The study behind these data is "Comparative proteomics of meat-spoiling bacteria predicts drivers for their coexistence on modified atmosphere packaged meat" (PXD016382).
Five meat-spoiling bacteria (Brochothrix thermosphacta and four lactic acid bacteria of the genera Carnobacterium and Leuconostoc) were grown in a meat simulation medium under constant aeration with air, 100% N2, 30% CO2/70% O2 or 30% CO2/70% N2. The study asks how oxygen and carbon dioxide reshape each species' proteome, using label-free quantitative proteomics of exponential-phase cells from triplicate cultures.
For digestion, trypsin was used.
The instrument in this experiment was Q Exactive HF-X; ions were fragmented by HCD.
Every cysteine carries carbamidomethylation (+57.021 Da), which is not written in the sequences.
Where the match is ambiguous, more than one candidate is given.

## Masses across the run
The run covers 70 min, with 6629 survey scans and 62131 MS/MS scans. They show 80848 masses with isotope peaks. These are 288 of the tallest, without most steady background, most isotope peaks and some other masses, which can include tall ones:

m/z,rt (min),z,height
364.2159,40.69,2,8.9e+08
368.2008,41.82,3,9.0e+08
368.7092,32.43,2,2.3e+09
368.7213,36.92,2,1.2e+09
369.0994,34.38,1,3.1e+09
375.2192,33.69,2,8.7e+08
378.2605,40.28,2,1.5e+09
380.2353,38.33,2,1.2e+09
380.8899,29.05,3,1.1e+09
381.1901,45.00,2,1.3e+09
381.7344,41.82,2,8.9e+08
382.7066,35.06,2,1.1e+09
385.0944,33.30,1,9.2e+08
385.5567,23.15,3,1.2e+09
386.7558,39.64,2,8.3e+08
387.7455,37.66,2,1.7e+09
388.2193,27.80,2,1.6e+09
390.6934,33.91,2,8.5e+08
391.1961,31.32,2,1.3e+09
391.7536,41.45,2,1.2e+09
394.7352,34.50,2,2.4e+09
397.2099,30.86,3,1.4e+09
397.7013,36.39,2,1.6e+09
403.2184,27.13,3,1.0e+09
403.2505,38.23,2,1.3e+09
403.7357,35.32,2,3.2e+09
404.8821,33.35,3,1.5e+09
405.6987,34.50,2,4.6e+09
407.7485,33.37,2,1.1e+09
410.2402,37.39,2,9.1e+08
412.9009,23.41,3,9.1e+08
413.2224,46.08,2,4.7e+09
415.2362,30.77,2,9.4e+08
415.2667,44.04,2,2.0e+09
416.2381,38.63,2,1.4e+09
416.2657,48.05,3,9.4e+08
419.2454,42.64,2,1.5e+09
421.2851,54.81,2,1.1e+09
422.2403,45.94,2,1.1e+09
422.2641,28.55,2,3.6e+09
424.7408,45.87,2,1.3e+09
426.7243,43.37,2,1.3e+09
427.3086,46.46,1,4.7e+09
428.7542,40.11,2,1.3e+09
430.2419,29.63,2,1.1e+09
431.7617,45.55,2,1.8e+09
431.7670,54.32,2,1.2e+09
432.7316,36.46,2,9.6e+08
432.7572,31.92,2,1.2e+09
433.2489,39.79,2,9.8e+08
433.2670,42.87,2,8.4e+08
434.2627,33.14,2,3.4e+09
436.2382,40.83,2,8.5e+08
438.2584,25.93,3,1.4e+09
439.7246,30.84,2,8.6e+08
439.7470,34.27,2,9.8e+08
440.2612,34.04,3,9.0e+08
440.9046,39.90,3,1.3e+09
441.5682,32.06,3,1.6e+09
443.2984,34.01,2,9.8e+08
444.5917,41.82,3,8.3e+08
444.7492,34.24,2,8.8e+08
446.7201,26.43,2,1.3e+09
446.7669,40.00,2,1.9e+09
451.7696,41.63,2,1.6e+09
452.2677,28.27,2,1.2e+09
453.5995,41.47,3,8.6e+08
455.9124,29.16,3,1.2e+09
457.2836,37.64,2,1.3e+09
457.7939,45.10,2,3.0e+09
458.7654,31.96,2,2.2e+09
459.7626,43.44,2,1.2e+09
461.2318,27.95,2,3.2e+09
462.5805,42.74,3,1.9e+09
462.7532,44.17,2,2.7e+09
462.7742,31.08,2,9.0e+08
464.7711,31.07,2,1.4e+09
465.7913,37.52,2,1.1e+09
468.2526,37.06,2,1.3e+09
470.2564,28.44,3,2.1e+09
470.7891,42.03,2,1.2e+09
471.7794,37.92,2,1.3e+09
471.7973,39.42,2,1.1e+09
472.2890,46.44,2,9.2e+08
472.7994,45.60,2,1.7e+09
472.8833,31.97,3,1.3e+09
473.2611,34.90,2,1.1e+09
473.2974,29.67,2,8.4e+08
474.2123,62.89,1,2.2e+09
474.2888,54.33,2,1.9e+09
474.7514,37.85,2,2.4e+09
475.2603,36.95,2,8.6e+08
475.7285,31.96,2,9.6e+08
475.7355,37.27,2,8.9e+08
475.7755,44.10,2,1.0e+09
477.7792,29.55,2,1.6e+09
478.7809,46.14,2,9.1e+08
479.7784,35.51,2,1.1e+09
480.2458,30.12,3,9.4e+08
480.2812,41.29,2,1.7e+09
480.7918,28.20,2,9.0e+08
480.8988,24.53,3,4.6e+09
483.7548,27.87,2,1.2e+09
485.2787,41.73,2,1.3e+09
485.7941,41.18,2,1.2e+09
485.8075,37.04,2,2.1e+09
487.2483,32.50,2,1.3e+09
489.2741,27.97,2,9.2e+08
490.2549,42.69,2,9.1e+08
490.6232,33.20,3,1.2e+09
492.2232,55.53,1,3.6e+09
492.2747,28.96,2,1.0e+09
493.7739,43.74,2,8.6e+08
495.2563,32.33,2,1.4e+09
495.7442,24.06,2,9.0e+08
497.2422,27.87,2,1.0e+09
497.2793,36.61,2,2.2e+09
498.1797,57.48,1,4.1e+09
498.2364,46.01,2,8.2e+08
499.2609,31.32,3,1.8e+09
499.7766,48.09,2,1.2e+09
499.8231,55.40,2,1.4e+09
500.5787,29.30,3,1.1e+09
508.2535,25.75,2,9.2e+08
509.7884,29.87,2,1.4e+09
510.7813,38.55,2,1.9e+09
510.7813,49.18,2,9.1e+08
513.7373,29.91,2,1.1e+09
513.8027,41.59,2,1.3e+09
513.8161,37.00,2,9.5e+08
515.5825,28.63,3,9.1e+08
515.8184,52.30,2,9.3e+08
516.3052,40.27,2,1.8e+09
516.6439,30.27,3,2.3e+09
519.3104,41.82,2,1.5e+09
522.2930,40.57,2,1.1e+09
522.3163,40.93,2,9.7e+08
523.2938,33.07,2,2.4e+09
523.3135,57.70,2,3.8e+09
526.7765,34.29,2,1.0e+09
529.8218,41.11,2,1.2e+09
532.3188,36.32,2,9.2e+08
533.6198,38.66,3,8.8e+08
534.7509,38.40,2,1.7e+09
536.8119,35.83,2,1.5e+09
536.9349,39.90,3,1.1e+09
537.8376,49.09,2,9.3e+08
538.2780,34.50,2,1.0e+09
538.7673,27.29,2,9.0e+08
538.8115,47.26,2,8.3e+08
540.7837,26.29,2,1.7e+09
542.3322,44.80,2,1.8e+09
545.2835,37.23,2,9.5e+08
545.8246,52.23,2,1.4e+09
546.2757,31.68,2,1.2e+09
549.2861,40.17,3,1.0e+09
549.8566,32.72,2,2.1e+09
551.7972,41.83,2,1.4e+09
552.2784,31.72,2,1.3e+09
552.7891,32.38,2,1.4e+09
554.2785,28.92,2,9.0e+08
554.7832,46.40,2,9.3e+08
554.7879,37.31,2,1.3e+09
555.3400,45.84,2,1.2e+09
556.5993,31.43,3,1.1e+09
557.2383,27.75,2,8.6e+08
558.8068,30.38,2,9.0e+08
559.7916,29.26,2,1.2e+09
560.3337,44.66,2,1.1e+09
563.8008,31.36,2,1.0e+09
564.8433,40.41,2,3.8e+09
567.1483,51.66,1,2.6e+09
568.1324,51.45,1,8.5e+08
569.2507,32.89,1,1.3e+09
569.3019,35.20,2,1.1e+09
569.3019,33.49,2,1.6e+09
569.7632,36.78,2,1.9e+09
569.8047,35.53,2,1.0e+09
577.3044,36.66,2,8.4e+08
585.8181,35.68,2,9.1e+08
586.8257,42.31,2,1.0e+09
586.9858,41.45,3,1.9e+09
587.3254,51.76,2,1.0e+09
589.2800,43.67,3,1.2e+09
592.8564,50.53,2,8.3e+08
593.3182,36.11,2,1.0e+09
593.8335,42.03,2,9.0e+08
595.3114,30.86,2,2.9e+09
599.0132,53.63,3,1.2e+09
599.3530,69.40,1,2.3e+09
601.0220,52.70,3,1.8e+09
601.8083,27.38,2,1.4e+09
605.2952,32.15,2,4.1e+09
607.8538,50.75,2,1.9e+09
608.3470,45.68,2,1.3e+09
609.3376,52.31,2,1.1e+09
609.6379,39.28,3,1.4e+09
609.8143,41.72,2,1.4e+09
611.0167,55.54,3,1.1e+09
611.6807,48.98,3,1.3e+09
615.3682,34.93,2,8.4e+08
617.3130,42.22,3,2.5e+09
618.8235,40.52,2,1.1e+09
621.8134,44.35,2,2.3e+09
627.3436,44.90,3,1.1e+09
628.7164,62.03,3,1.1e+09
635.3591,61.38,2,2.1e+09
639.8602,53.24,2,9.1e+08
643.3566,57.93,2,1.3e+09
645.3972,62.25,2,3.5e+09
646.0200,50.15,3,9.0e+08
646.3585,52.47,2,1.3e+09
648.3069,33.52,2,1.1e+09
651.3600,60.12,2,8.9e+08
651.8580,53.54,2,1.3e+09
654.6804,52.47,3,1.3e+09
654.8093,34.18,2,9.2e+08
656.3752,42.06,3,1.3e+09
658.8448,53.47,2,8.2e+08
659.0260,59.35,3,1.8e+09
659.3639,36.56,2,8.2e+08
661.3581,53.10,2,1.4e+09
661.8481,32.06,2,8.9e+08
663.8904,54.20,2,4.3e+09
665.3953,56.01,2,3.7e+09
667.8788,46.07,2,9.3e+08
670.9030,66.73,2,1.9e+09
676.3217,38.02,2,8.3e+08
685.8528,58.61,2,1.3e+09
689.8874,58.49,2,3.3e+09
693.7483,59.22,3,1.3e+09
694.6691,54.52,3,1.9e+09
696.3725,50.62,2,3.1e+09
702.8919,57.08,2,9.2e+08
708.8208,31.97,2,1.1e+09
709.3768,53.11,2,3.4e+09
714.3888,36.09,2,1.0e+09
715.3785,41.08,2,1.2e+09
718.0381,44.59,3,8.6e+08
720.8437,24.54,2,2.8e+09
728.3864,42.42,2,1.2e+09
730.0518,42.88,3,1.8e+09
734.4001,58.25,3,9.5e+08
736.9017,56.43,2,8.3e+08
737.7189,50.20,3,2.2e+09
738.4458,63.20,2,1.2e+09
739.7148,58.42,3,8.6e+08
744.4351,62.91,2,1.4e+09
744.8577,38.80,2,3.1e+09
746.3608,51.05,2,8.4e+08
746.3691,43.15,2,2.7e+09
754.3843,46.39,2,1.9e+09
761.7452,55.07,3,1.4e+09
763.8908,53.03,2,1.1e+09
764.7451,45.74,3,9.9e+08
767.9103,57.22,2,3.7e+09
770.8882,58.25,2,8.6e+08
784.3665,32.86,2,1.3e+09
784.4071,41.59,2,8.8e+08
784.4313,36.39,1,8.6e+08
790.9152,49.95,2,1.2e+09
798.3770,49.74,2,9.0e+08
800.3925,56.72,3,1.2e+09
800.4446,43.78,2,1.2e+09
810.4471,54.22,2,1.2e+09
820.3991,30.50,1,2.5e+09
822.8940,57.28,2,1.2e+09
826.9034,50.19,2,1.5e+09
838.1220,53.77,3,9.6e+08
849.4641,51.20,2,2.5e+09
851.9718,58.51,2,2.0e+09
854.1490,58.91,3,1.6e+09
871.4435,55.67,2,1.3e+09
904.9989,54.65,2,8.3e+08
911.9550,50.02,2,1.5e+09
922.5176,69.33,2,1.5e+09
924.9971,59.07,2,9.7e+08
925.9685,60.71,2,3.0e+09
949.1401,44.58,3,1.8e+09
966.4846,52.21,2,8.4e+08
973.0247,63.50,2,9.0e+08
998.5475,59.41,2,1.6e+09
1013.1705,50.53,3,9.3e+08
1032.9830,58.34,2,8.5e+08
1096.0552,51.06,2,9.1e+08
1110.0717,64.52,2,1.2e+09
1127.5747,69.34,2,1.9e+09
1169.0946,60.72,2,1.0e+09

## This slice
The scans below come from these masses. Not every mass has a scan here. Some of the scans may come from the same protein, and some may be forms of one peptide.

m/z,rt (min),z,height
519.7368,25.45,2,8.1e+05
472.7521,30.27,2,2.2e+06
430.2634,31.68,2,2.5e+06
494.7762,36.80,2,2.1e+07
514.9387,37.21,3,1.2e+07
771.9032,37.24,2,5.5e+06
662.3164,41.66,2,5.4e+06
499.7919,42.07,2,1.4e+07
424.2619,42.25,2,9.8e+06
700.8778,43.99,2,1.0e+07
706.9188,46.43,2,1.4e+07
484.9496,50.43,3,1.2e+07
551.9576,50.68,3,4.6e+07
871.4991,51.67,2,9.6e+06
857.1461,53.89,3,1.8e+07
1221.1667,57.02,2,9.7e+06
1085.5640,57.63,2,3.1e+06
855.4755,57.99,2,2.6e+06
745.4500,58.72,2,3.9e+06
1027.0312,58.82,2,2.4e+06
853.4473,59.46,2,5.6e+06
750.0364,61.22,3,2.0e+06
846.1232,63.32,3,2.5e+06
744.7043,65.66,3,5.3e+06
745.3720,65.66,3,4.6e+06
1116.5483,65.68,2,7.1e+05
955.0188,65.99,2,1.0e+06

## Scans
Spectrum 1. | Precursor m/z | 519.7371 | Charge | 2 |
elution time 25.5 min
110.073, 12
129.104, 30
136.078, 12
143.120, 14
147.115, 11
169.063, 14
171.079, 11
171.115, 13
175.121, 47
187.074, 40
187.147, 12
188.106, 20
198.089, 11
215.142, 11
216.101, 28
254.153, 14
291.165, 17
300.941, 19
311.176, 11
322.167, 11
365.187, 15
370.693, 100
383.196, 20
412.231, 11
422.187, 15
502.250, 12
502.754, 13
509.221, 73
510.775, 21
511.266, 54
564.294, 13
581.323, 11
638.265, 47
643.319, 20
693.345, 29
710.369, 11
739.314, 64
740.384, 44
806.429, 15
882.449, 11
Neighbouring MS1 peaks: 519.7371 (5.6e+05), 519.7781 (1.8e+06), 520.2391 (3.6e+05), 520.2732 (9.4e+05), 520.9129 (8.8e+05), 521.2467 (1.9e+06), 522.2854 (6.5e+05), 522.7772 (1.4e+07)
Candidates: {"EGLTESSCR": "confident, 99%"}
Peak assignments: 509.221 (y4), 739.314 (y6), 175.121 (y1), 638.265 (y5), 187.074 (b2), 383.196 (b4-H2O), 422.187 (y3), 169.063 (b2-H2O)

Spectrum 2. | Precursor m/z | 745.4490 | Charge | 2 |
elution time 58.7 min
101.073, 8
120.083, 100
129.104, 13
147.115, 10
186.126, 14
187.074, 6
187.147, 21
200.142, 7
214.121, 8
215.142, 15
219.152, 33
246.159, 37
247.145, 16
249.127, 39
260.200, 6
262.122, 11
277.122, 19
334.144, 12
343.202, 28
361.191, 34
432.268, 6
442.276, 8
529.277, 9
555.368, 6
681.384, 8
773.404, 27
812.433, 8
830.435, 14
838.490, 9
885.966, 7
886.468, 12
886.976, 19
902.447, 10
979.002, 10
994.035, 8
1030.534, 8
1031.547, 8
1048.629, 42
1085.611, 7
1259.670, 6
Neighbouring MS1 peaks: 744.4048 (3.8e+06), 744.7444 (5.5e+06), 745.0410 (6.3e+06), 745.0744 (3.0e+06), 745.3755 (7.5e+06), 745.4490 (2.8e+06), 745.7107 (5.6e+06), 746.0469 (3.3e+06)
Candidates: {"TIQVPLPADIPLGR": "fairly confident, 90%"}
Peak assignments: 1048.629 (y10), 343.202 (b3), 187.147 (a2), 215.142 (b2), 838.490 (y8), 442.276 (b4), 101.073 (imm Q), 555.368 (y5)
Looks chimeric with: VFNVLGETIDLKEPFPADAR/3 at m/z 744.40, with 246.159 (y2), 361.191 (b3), 529.277 (y5), 773.404 (y7), 902.447 (y8)

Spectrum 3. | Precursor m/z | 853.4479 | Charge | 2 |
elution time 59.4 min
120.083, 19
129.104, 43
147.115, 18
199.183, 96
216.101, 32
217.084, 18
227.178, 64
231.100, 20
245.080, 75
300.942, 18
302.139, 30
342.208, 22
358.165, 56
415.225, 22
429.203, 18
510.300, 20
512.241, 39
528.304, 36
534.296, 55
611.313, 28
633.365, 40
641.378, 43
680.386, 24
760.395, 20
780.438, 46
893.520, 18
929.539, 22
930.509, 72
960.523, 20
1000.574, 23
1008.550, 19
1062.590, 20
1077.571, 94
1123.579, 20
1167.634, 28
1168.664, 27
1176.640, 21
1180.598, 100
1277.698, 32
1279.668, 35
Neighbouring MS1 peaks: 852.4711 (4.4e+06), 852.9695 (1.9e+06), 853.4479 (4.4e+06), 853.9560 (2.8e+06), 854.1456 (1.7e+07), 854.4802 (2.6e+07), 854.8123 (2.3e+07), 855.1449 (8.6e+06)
Candidates: {"DELATVFGIQNELEK": "confident, 99%"}
Peak assignments: 1077.571 (y9), 245.080 (b2), 930.509 (y8), 358.165 (b3), 129.104 (y1-H2O), 512.241 (b5-H2O), 1277.698 (y11), 611.313 (b6-H2O), 415.225 (internal-ELAT), 1176.640 (y10), 760.395 (y6), 120.083 (imm F), 217.084 (a2), 429.203 (b4), 147.115 (y1)
Looks chimeric with: LLTEALGDKVQLVGDDLFVTNTAK/3 at m/z 854.15, with 227.178 (b2), 534.296 (y5), 633.365 (y6), 780.438 (y7), 893.520 (y8), 1008.550 (y9), 1123.579 (y10), 1180.598 (y11), 1279.668 (y12)

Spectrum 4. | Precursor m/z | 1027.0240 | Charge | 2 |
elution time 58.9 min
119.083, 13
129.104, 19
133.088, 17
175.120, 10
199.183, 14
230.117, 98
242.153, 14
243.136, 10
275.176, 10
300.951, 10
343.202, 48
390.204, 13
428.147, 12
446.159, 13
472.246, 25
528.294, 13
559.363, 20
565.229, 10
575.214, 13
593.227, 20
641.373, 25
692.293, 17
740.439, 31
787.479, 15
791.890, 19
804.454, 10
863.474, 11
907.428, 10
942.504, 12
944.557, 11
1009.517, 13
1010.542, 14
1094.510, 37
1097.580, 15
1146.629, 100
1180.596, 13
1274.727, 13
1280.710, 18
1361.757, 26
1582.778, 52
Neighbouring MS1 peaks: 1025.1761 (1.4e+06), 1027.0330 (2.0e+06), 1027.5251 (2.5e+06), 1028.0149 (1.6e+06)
Candidates: {"SGADDFVSKPFDLDILSAR": "fairly confident, 90%"}
Peak assignments: 1146.629 (y10), 1361.757 (y12), 559.363 (y5), 593.227 (b6), 692.293 (b7), 787.479 (y7), 446.159 (b5), 1274.727 (y11), 575.214 (b6-H2O), 428.147 (b5-H2O), 175.120 (y1), 565.229 (a6), 804.454 (y14++), 907.428 (b9)

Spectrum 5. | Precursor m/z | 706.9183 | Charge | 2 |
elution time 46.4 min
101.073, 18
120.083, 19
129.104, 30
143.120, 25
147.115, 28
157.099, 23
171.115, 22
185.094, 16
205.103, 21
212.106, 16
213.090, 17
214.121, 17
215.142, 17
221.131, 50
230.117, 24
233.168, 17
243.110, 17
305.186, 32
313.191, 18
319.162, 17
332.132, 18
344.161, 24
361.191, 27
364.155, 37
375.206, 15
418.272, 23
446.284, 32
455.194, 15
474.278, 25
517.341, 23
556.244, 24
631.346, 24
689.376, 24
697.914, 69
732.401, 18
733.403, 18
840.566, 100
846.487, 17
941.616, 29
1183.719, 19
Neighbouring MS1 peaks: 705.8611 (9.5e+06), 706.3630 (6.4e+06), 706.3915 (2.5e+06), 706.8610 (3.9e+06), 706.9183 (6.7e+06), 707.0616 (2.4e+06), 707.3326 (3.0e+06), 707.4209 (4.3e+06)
Candidates: {"QTNQTPIIVISAK": "confident, 99%"}
Peak assignments: 840.566 (y8), 697.914 (prec-H2O++), 305.186 (y3), 129.104 (y1-H2O), 941.616 (y9), 147.115 (y1), 344.161 (b3), 556.244 (b5-NH3), 230.117 (b2), 418.272 (y4), 517.341 (y5), 1183.719 (y11), 101.073 (a1), 213.090 (b2-NH3), 243.110 (internal-NQ), 212.106 (b2-H2O), 455.194 (b4-NH3)

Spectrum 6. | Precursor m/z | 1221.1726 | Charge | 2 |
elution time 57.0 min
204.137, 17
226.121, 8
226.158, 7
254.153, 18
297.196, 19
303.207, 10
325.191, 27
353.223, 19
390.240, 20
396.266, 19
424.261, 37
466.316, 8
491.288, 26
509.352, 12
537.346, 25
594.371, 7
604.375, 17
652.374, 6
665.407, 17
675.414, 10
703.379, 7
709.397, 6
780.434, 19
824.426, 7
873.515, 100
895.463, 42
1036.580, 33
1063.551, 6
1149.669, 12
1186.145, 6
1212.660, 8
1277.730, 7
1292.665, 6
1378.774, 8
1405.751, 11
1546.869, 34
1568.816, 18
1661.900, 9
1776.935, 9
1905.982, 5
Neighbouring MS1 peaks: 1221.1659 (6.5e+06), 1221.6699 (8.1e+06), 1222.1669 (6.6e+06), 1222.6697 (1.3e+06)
Candidates: {"APGVVLQDDPATQLYPTALTSVGK": "confident, 98%"}
Peak assignments: 873.515 (y9), 895.463 (b9), 424.261 (b5), 1546.869 (y15), 1036.580 (y10), 325.191 (b4), 491.288 (y5), 537.346 (b6), 390.240 (y4), 353.223 (internal-PGVV), 297.196 (a4), 396.266 (a5), 780.434 (b8), 1568.816 (b15), 254.153 (internal-PGV), 604.375 (y6), 665.407 (b7), 204.137 (y2), 509.352 (a6), 1149.669 (y11), 1405.751 (b14), 303.207 (y3), 675.414 (y7), 1776.935 (y17), 1661.900 (y16), 1378.774 (y13), 1212.660 (prec-NH3++), 226.121 (b3), 1277.730 (y12), 594.371 (internal-PGVVLQ), 1063.551 (b11), 1292.665 (b13)

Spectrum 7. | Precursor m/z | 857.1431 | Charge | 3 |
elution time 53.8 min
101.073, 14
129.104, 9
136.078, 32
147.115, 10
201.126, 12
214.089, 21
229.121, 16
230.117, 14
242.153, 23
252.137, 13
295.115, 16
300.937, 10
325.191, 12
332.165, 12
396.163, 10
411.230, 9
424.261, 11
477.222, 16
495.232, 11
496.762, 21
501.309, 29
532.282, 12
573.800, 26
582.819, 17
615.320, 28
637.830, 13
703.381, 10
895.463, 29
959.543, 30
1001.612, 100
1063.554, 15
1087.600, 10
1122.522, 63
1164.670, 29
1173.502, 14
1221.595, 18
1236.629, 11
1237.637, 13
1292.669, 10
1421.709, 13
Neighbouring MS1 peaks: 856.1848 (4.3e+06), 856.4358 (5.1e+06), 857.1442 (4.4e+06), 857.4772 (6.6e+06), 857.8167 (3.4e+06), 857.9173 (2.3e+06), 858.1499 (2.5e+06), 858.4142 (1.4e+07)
Relative to scan 6, this peptide measures about 128.08 Da heavier. The peaks in common include that scan's b4, b5, b9, b11 and b13. Moved by the same mass: scan 6's y9 to 1001.612 (y10 here), y10 to 1164.670 (y11 here).
Candidates: {"APGVVLQDDPATQLYPTALTSVGKK": "fairly confident, 90%"}
Peak assignments: 1001.612 (y10), 136.078 (imm Y), 501.309 (y10++), 895.463 (b9), 1164.670 (y11), 1063.554 (b11), 101.073 (imm Q), 325.191 (b4), 424.261 (b5), 1292.669 (b13), 147.115 (y1), 129.104 (y1-H2O)

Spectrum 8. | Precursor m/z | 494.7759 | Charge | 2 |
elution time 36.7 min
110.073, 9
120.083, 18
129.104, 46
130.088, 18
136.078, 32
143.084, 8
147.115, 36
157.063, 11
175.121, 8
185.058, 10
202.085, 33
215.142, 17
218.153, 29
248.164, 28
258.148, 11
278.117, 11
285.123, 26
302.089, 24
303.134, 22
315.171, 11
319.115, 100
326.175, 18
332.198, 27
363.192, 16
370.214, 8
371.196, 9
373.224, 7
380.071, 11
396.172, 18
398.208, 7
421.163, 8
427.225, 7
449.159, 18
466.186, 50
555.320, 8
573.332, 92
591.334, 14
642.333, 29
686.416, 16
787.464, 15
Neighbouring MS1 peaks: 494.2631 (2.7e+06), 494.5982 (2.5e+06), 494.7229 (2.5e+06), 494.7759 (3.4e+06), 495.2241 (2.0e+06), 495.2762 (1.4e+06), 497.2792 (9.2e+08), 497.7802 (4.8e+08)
Candidates: {"SNTLPIDTK": "confident, 99%"}
Peak assignments: 573.332 (y5), 129.104 (y1-H2O), 147.115 (y1), 202.085 (b2), 248.164 (y2), 285.123 (b3-H2O), 303.134 (b3), 130.088 (y1-NH3), 326.175 (internal-PID), 686.416 (y6), 363.192 (y3), 787.464 (y7), 185.058 (b2-NH3), 555.320 (y5-H2O), 427.225 (internal-PIDT), 398.208 (b4-H2O)

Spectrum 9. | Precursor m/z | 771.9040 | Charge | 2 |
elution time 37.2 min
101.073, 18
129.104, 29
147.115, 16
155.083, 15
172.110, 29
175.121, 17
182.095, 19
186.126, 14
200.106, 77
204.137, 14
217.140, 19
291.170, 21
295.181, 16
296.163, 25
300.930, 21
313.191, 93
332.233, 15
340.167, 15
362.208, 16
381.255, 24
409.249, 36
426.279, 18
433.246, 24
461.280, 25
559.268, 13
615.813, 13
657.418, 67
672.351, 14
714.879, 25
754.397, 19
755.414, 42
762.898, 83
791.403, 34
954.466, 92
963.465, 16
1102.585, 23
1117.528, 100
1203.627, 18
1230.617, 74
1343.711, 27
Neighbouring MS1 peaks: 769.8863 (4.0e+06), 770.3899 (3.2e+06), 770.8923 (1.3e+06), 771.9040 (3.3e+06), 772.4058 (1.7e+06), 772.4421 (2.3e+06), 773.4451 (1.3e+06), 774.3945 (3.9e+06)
Candidates: {"AQIIQWFPGHM[Oxidation]AK": "fairly confident, 85%", "other": "doubtful, 15%"}
Peak assignments: 1117.528 (y9), 313.191 (b3), 762.898 (prec-H2O++), 200.106 (b2), 1230.617 (y10), 409.249 (b4-NH3), 129.104 (y1-H2O), 172.110 (a2), 1343.711 (y11), 296.163 (b3-NH3), 182.095 (b2-H2O), 101.073 (imm Q), 426.279 (b4), 295.181 (b3-H2O), 147.115 (y1), 155.083 (internal-PG), 672.351 (y11++), 615.813 (y10++), 559.268 (y5)

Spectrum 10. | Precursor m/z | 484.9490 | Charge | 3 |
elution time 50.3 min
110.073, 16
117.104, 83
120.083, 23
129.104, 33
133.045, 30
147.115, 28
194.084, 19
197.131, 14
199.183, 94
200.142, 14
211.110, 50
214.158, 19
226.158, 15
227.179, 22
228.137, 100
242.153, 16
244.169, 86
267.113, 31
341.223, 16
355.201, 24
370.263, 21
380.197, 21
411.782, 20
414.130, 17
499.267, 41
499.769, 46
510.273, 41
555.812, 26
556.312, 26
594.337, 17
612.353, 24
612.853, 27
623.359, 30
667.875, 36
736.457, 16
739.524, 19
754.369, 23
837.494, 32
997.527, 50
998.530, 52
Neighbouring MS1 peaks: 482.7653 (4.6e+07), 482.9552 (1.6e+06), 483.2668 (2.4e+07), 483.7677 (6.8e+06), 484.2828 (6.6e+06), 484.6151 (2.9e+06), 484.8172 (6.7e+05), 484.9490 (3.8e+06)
Candidates: {"LDLLDSPGVLWPK": "fairly confident, 90%"}
Peak assignments: 244.169 (y2), 998.530 (y9), 211.110 (b2-H2O), 499.769 (y9++), 129.104 (y1-H2O), 147.115 (y1), 612.853 (y11++), 556.312 (y10++)

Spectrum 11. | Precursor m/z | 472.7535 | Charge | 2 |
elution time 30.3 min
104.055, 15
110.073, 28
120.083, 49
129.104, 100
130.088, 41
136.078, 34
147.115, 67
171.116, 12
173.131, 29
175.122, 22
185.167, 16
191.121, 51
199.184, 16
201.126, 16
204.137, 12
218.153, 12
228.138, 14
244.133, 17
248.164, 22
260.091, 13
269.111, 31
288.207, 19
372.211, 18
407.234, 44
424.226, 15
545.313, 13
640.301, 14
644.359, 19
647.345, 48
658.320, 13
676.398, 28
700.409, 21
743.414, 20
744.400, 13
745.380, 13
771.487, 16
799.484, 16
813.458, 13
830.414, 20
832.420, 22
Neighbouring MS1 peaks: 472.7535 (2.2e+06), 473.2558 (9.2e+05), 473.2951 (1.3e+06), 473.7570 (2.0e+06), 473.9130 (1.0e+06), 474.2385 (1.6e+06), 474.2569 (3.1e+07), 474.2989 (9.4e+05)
Candidates: {"MHDSLITK": "confident, 98%"}
Peak assignments: 129.104 (y1-H2O), 147.115 (y1), 407.234 (y7++), 130.088 (y1-NH3), 269.111 (b2), 676.398 (y6), 110.073 (imm H), 248.164 (y2), 104.055 (imm M), 813.458 (y7)

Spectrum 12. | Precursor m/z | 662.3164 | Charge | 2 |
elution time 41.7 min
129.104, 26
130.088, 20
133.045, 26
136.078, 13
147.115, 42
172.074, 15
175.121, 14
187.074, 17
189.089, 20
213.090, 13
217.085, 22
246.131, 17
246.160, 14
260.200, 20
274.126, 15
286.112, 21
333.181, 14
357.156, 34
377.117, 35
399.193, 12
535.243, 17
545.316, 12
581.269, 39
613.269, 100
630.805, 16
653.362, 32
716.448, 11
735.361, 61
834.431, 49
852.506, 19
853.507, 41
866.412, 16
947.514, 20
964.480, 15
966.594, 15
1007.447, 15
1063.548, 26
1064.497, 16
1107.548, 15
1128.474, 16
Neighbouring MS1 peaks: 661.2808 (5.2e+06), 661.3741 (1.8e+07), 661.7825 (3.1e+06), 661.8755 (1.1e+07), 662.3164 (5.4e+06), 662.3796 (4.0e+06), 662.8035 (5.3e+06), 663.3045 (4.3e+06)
Candidates: {"SECLVSLSDGEK": "confident, 99%"}
Peak assignments: 735.361 (y7), 834.431 (y8), 147.115 (y1), 377.117 (b3), 133.045 (imm C(cam)), 129.104 (y1-H2O), 217.085 (b2), 947.514 (y9), 130.088 (y1-NH3), 189.089 (a2), 535.243 (y5), 1107.548 (y10), 333.181 (y3)

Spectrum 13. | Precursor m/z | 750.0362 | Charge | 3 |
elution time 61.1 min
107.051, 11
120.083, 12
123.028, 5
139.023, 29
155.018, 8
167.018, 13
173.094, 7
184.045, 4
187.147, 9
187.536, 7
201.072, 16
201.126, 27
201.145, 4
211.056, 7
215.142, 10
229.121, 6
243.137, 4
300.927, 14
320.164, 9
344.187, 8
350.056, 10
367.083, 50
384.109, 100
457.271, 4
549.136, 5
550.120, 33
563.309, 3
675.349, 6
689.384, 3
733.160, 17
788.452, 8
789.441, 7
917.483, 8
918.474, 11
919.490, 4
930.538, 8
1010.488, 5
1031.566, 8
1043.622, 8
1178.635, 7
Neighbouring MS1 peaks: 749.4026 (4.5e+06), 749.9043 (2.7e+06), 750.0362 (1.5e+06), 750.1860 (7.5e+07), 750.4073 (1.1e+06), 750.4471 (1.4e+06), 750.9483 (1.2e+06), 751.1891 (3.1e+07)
Candidates: {"DLDDDLGFHM[Oxidation]WVVSDNLLK": "tentative, 60%", "other": "tentative, 40%"}
Peak assignments: 201.126 (a2), 120.083 (imm F), 187.147 (y3++), 788.452 (y7), 229.121 (b2), 1010.488 (y17++), 689.384 (y6)
Looks chimeric with: TLEILTELNIVNK/2 at m/z 750.45, with 215.142 (b2), 344.187 (b3), 457.271 (b4), 930.538 (y8), 1043.622 (y9)

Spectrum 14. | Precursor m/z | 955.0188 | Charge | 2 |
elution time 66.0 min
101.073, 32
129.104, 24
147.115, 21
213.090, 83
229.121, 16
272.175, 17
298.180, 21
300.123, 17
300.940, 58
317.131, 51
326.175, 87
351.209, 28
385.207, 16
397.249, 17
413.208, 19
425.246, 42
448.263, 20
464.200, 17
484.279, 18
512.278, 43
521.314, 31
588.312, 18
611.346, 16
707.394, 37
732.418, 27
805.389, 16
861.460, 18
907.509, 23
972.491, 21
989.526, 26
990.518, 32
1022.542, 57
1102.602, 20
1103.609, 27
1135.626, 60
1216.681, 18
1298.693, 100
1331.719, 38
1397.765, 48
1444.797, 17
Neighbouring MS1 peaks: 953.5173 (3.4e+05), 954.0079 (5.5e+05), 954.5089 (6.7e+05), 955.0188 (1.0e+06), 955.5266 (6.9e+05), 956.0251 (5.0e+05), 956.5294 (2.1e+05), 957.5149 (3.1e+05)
Candidates: {"VSPDIVYIDTVWGIGFK": "confident, 99%"}
Peak assignments: 1298.693 (y11), 326.175 (internal-PDI), 1135.626 (y10), 1022.542 (y9), 1397.765 (y12), 512.278 (b5), 425.246 (internal-PDIV), 707.394 (y6), 521.314 (y5), 351.209 (y3), 129.104 (y1-H2O), 907.509 (y8), 147.115 (y1), 413.208 (internal-SPDI), 588.312 (internal-PDIVY), 484.279 (a5), 300.123 (internal-SPD), 611.346 (b6)
Looks chimeric with: GMQFLDLIQEGNIGLMK/2 at m/z 954.00, with 317.131 (b3), 448.263 (y4), 464.200 (b4), 732.418 (y7), 861.460 (y8), 989.526 (y9), 1102.602 (y10)

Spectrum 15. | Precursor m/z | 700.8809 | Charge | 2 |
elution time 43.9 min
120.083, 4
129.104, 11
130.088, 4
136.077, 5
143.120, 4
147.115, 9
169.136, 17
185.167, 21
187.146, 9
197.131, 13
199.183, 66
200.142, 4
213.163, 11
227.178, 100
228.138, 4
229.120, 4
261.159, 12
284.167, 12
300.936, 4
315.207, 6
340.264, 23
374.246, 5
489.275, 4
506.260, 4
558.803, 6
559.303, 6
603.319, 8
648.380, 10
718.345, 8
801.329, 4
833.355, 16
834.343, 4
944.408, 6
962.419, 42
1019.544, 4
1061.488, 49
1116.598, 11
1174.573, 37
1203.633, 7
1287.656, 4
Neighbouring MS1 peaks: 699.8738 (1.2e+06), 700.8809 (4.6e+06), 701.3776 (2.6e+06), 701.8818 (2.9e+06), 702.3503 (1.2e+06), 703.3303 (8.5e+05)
Candidates: {"ILIVEDDNDINK": "fairly confident, 90%"}
Peak assignments: 227.178 (b2), 199.183 (a2), 1061.488 (y9), 962.419 (y8), 1174.573 (y10), 340.264 (b3), 185.167 (internal-IV-CO), 261.159 (y2), 213.163 (internal-IV), 129.104 (y1-H2O), 147.115 (y1), 603.319 (y5), 718.345 (y6), 944.408 (y8-H2O), 374.246 (y3), 1287.656 (y11), 229.120 (internal-VE), 200.142 (internal-IN-CO), 130.088 (y1-NH3), 228.138 (internal-IN), 489.275 (y4)

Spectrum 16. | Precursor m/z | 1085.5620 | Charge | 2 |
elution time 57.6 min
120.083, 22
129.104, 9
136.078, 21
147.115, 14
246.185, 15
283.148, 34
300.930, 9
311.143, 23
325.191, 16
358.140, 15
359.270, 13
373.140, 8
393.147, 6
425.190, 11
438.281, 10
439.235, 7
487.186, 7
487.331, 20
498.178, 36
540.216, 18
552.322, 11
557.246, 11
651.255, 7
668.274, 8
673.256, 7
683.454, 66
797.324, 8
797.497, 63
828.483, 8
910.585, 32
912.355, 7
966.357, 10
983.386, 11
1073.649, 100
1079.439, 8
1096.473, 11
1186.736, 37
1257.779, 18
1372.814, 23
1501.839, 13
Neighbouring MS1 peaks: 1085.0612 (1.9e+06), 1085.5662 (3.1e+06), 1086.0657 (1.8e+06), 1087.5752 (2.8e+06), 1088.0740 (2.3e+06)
Candidates: {"FYNDQEDAIYINPVQIVK isolated at M+1": "confident, 99%"}
Peak assignments: 1073.649 (y9), 683.454 (y6), 797.497 (y7), 1186.736 (y10), 283.148 (a2), 910.585 (y8), 311.143 (b2), 1372.814 (y12), 120.083 (imm F), 136.078 (imm Y), 487.331 (y4), 1257.779 (y11), 540.216 (b4), 325.191 (internal-INP), 246.185 (y2), 358.140 (internal-NDQ), 147.115 (y1), 1501.839 (y13), 359.270 (y3), 425.190 (b3), 1096.473 (b9), 983.386 (b8), 966.357 (b8-NH3), 129.104 (y1-H2O), 797.324 (b6), 668.274 (b5), 1079.439 (b9-NH3), 373.140 (internal-DQE), 651.255 (b5-NH3), 487.186 (internal-NDQE), 912.355 (b7), 439.235 (internal-NPVQ), 393.147 (internal-YND)

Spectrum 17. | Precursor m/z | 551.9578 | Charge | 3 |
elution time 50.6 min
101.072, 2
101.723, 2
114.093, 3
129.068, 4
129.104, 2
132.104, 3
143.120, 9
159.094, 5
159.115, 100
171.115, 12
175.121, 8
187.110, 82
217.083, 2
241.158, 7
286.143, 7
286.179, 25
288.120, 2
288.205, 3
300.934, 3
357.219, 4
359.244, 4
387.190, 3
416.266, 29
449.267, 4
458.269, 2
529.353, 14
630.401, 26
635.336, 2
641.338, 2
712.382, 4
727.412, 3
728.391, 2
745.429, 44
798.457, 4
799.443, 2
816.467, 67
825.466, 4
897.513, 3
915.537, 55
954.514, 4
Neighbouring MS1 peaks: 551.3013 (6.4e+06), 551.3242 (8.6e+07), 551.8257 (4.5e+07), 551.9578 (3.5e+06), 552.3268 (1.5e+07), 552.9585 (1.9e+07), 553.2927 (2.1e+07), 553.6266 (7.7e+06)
Candidates: {"GAAWNSIEIAESLHR": "fairly confident, 90%"}
Peak assignments: 175.121 (y1), 159.094 (imm W), 954.514 (y8), 129.068 (b2), 712.382 (y6), 825.466 (y7), 101.072 (a2), 641.338 (y5)
Looks chimeric with: SVVADTLGALR/2 at m/z 551.32, with 187.110 (b2), 286.179 (b3), 288.205 (y2), 357.219 (b4), 359.244 (y3), 416.266 (y4), 529.353 (y5), 630.401 (y6), 745.429 (y7), 816.467 (y8), 915.537 (y9)

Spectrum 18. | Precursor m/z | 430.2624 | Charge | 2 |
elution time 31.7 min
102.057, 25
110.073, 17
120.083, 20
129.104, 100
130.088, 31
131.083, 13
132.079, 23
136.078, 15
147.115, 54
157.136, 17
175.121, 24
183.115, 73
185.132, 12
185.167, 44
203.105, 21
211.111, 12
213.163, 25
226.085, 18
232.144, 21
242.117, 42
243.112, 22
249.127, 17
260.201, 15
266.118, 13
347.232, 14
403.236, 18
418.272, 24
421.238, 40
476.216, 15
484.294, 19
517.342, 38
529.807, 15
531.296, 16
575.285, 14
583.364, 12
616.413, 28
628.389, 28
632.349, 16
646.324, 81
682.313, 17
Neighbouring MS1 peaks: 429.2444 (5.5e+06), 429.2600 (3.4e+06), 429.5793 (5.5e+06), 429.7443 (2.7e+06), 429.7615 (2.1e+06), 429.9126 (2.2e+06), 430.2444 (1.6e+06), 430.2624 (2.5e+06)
Candidates: {"NQVVGTLK isolated at M+1": "confident, 99%"}
Peak assignments: 129.104 (y1-H2O), 147.115 (y1), 517.342 (y5), 130.088 (y1-NH3), 616.413 (y6), 418.272 (y4), 243.112 (b2), 226.085 (b2-NH3), 260.201 (y2)

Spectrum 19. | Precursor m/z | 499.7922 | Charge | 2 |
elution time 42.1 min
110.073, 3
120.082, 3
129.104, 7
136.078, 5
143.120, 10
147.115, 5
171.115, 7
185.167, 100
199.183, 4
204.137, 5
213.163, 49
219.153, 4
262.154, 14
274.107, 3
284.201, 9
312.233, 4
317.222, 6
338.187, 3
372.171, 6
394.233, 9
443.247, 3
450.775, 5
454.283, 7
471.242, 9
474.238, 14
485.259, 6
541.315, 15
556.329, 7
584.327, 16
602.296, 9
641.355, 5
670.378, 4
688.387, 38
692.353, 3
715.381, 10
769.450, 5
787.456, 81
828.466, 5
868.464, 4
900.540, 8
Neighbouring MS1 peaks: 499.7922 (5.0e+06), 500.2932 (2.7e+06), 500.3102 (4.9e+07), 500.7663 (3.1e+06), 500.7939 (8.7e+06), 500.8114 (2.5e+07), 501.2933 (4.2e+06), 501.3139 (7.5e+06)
Candidates: {"GILLQPDSR": "confident, 98%"}
Peak assignments: 262.154 (y2), 474.238 (y4), 143.120 (a2), 715.381 (y6), 284.201 (b3), 602.296 (y5), 171.115 (b2), 828.466 (y7)
Looks chimeric with: VIVFSHLGK/2 at m/z 500.31, with 147.115 (y1), 204.137 (y2), 213.163 (b2), 312.233 (b3), 317.222 (y3), 454.283 (y4), 541.315 (y5), 688.387 (y6), 787.456 (y7), 900.540 (y8)

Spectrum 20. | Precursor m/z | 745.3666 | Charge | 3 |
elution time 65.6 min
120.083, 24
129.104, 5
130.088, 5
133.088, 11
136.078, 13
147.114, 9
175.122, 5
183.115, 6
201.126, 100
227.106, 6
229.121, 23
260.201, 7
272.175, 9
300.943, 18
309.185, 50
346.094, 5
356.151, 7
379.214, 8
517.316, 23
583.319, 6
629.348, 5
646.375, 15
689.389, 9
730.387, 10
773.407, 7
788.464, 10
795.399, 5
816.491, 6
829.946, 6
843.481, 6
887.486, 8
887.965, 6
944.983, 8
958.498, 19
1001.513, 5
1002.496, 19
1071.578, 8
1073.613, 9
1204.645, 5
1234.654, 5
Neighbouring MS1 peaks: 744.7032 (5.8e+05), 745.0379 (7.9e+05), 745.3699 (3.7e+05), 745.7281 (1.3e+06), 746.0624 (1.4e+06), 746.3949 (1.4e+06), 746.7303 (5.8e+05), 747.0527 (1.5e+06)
Candidates: {"DLDDDLGFHMWVVSDNLLK isolated at M+2": "fairly confident, 90%"}
Peak assignments: 201.126 (a2), 120.083 (imm F), 229.121 (b2), 1002.496 (y17++), 788.464 (y7), 1073.613 (y9), 689.389 (y6), 147.114 (y1), 944.983 (y16++), 773.407 (y13++), 260.201 (y2), 829.946 (y14++), 129.104 (y1-H2O), 346.094 (internal-DDD), 1204.645 (y10), 130.088 (y1-NH3)

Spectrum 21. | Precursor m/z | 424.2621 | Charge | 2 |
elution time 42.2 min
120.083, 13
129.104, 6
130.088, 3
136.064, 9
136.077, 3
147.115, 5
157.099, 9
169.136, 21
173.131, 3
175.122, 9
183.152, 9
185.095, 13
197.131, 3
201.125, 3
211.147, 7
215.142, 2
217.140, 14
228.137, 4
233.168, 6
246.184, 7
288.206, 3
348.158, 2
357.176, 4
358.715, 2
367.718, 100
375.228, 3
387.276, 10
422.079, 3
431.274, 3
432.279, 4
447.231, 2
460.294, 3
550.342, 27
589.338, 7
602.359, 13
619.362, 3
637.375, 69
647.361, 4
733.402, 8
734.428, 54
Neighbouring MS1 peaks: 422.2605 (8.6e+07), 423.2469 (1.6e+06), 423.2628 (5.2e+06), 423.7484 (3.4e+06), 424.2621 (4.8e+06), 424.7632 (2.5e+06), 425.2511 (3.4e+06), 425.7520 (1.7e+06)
Candidates: {"IPSYVLR": "confident, 99%"}
Peak assignments: 367.718 (y6++), 637.375 (y5), 734.428 (y6), 550.342 (y4), 185.095 (internal-PS), 387.276 (y3), 157.099 (internal-PS-CO), 175.122 (y1), 183.152 (a2), 211.147 (b2), 288.206 (y2), 136.077 (imm Y), 619.362 (y5-H2O), 348.158 (internal-PSY), 358.715 (y6-H2O++), 447.231 (internal-PSYV)

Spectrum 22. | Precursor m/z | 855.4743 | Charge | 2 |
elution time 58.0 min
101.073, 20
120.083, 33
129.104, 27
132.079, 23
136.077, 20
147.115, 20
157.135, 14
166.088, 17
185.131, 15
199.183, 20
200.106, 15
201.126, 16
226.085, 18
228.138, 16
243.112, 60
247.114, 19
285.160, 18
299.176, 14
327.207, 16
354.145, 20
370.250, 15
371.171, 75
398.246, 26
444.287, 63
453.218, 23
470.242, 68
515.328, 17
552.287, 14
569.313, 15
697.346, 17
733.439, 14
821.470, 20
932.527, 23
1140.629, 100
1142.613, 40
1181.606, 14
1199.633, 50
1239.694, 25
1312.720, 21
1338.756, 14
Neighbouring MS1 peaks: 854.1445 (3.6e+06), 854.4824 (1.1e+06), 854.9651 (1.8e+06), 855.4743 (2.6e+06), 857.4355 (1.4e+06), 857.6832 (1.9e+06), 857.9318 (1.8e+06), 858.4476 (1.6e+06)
Candidates: {"NQQVVPFYFAAPISK isolated at M+1": "confident, 99%"}
Peak assignments: 1140.629 (y10), 371.171 (b3), 470.242 (b4), 444.287 (y4), 243.112 (b2), 120.083 (imm F), 129.104 (y1-H2O), 1239.694 (y11), 453.218 (b4-NH3), 136.077 (imm Y), 354.145 (b3-NH3), 101.073 (imm Q), 147.115 (y1), 226.085 (b2-NH3), 515.328 (y5), 697.346 (internal-PFYFAA), 327.207 (internal-QVV), 201.126 (internal-IS), 228.138 (internal-QV), 569.313 (b5), 1338.756 (y12), 552.287 (b5-NH3), 733.439 (y7)

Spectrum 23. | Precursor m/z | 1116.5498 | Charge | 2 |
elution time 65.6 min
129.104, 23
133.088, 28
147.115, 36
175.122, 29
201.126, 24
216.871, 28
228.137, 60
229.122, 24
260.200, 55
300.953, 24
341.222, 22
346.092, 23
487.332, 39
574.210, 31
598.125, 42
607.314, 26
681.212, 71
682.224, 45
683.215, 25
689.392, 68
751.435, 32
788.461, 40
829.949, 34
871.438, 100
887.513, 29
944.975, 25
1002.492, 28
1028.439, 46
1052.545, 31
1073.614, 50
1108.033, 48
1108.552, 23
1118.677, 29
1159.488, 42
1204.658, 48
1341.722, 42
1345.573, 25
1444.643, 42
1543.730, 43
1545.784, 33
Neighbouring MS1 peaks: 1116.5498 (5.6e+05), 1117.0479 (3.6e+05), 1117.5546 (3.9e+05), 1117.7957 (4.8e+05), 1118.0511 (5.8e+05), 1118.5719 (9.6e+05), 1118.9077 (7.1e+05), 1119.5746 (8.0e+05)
Candidates: {"DLDDDLGFHMWVVSDNLLK": "confident, 99%"}
Peak assignments: 689.392 (y6), 228.137 (internal-NL), 260.200 (y2), 1073.614 (y9), 1108.033 (prec-NH3++), 1204.658 (y10), 1028.439 (b9), 1543.730 (b13), 1341.722 (y11), 1444.643 (b12), 1159.488 (b10), 788.461 (y7), 487.332 (y4), 147.115 (y1), 829.949 (y14++), 574.210 (b5), 1002.492 (y17++), 1345.573 (b11), 944.975 (y16++), 201.126 (a2), 229.122 (b2), 346.092 (internal-DDD), 129.104 (y1-H2O), 341.222 (internal-NLL)

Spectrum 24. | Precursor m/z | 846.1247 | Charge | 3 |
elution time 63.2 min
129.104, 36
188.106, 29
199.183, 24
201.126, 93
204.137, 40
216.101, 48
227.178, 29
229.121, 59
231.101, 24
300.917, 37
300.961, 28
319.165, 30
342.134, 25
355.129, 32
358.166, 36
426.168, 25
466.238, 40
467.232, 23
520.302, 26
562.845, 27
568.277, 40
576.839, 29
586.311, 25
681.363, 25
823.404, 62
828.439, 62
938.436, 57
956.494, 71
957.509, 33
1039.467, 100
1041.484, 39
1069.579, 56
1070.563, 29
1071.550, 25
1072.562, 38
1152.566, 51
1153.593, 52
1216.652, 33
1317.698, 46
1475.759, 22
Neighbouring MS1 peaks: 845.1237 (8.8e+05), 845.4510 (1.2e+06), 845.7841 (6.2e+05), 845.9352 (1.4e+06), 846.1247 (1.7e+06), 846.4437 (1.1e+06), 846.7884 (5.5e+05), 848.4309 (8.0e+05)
Candidates: no peptide assigned

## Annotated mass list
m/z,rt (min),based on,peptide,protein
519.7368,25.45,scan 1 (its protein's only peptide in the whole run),EGLTESSCR,histidine kinase (A0AAW9K7G3) (rests on one peptide)
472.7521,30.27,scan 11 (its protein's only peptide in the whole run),MHDSLITK,dhaS (rests on one peptide)
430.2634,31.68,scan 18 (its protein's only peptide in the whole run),NQVVGTLK isolated at M+1,histidine kinase (A0AAW9K7G3) (rests on one peptide)
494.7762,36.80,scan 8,SNTLPIDTK,Response regulator transcription factor (A0AAW9JN19)
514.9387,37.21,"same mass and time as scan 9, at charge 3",AQIIQWFPGHM[Oxidation]AK,ylqF
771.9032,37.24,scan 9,AQIIQWFPGHM[Oxidation]AK,ylqF
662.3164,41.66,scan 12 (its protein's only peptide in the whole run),SECLVSLSDGEK,Uncharacterized protein (A0AAW9JMZ3) (rests on one peptide)
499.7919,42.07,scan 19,GILLQPDSR,Response regulator transcription factor (A0AAW9JN19)
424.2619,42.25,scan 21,IPSYVLR,Uncharacterized protein (A0AAW9JRJ8)
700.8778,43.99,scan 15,ILIVEDDNDINK,Response regulator transcription factor (A0AAW9JN19)
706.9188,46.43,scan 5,QTNQTPIIVISAK,Response regulator transcription factor (A0AAW9JN19)
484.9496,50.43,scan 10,LDLLDSPGVLWPK,ylqF
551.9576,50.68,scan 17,GAAWNSIEIAESLHR,asd
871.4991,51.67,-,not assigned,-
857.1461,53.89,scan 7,APGVVLQDDPATQLYPTALTSVGKK,asd
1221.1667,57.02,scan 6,APGVVLQDDPATQLYPTALTSVGK,asd
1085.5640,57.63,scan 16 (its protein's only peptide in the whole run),FYNDQEDAIYINPVQIVK isolated at M+1,Uncharacterized protein (A0AAW9JMZ3) (rests on one peptide)
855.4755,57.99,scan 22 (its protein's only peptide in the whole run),NQQVVPFYFAAPISK isolated at M+1,3-dehydroquinate synthase N-terminal domain-containing protein (A0AAW9JXV6) (rests on one peptide)
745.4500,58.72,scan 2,TIQVPLPADIPLGR,Uncharacterized protein (A0AAW9JRJ8)
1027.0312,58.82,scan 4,SGADDFVSKPFDLDILSAR,Response regulator transcription factor (A0AAW9JN19)
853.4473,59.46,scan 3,DELATVFGIQNELEK,asd
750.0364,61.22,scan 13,DLDDDLGFHM[Oxidation]WVVSDNLLK (uncertain),"asd, if the peptide is right"
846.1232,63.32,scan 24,not assigned,-
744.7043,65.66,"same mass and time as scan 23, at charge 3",DLDDDLGFHMWVVSDNLLK,asd
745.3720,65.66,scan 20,DLDDDLGFHMWVVSDNLLK isolated at M+2,asd
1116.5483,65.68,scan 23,DLDDDLGFHMWVVSDNLLK,asd
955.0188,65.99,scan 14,VSPDIVYIDTVWGIGFK,Response regulator transcription factor (A0AAW9JN19)

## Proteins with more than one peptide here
- Scans 1 and 18: 2 peptides of histidine kinase (RAK27_17935, A0AAW9K7G3). These scans cover residues 236-244 and 328-335 of its 583 residues.
- Scans 2 and 21: 2 peptides of Uncharacterized protein (RAK27_06095, A0AAW9JRJ8). These scans cover residues 38-51 and 88-94 of its 97 residues.
- Scans 3, 6, 7, 17, 20 and 23: 5 peptides of Aspartate-semialdehyde dehydrogenase (asd, A0AAW9JXM8). These scans cover residues 259-298 and 308-341 of its 349 residues. Scan 13 may belong here too.
- Scans 4, 5, 8, 14, 15 and 19: 6 peptides of Response regulator transcription factor (RAK27_04955, A0AAW9JN19). These scans cover residues 4-15, 69-81, 93-111, 119-127, 135-143 and 209-225 of its 229 residues.
- Scans 9 and 10: 2 peptides of Ribosome biogenesis GTPase A (ylqF, A0AB35G0K2, Leuconostoc gelidum). These scans cover residues 2-14 and 169-181 of its 284 residues.
- Scans 12 and 16: 2 peptides of Uncharacterized protein (RAK27_04790, A0AAW9JMZ3). These scans cover residues 2-13 and 41-58 of its 77 residues.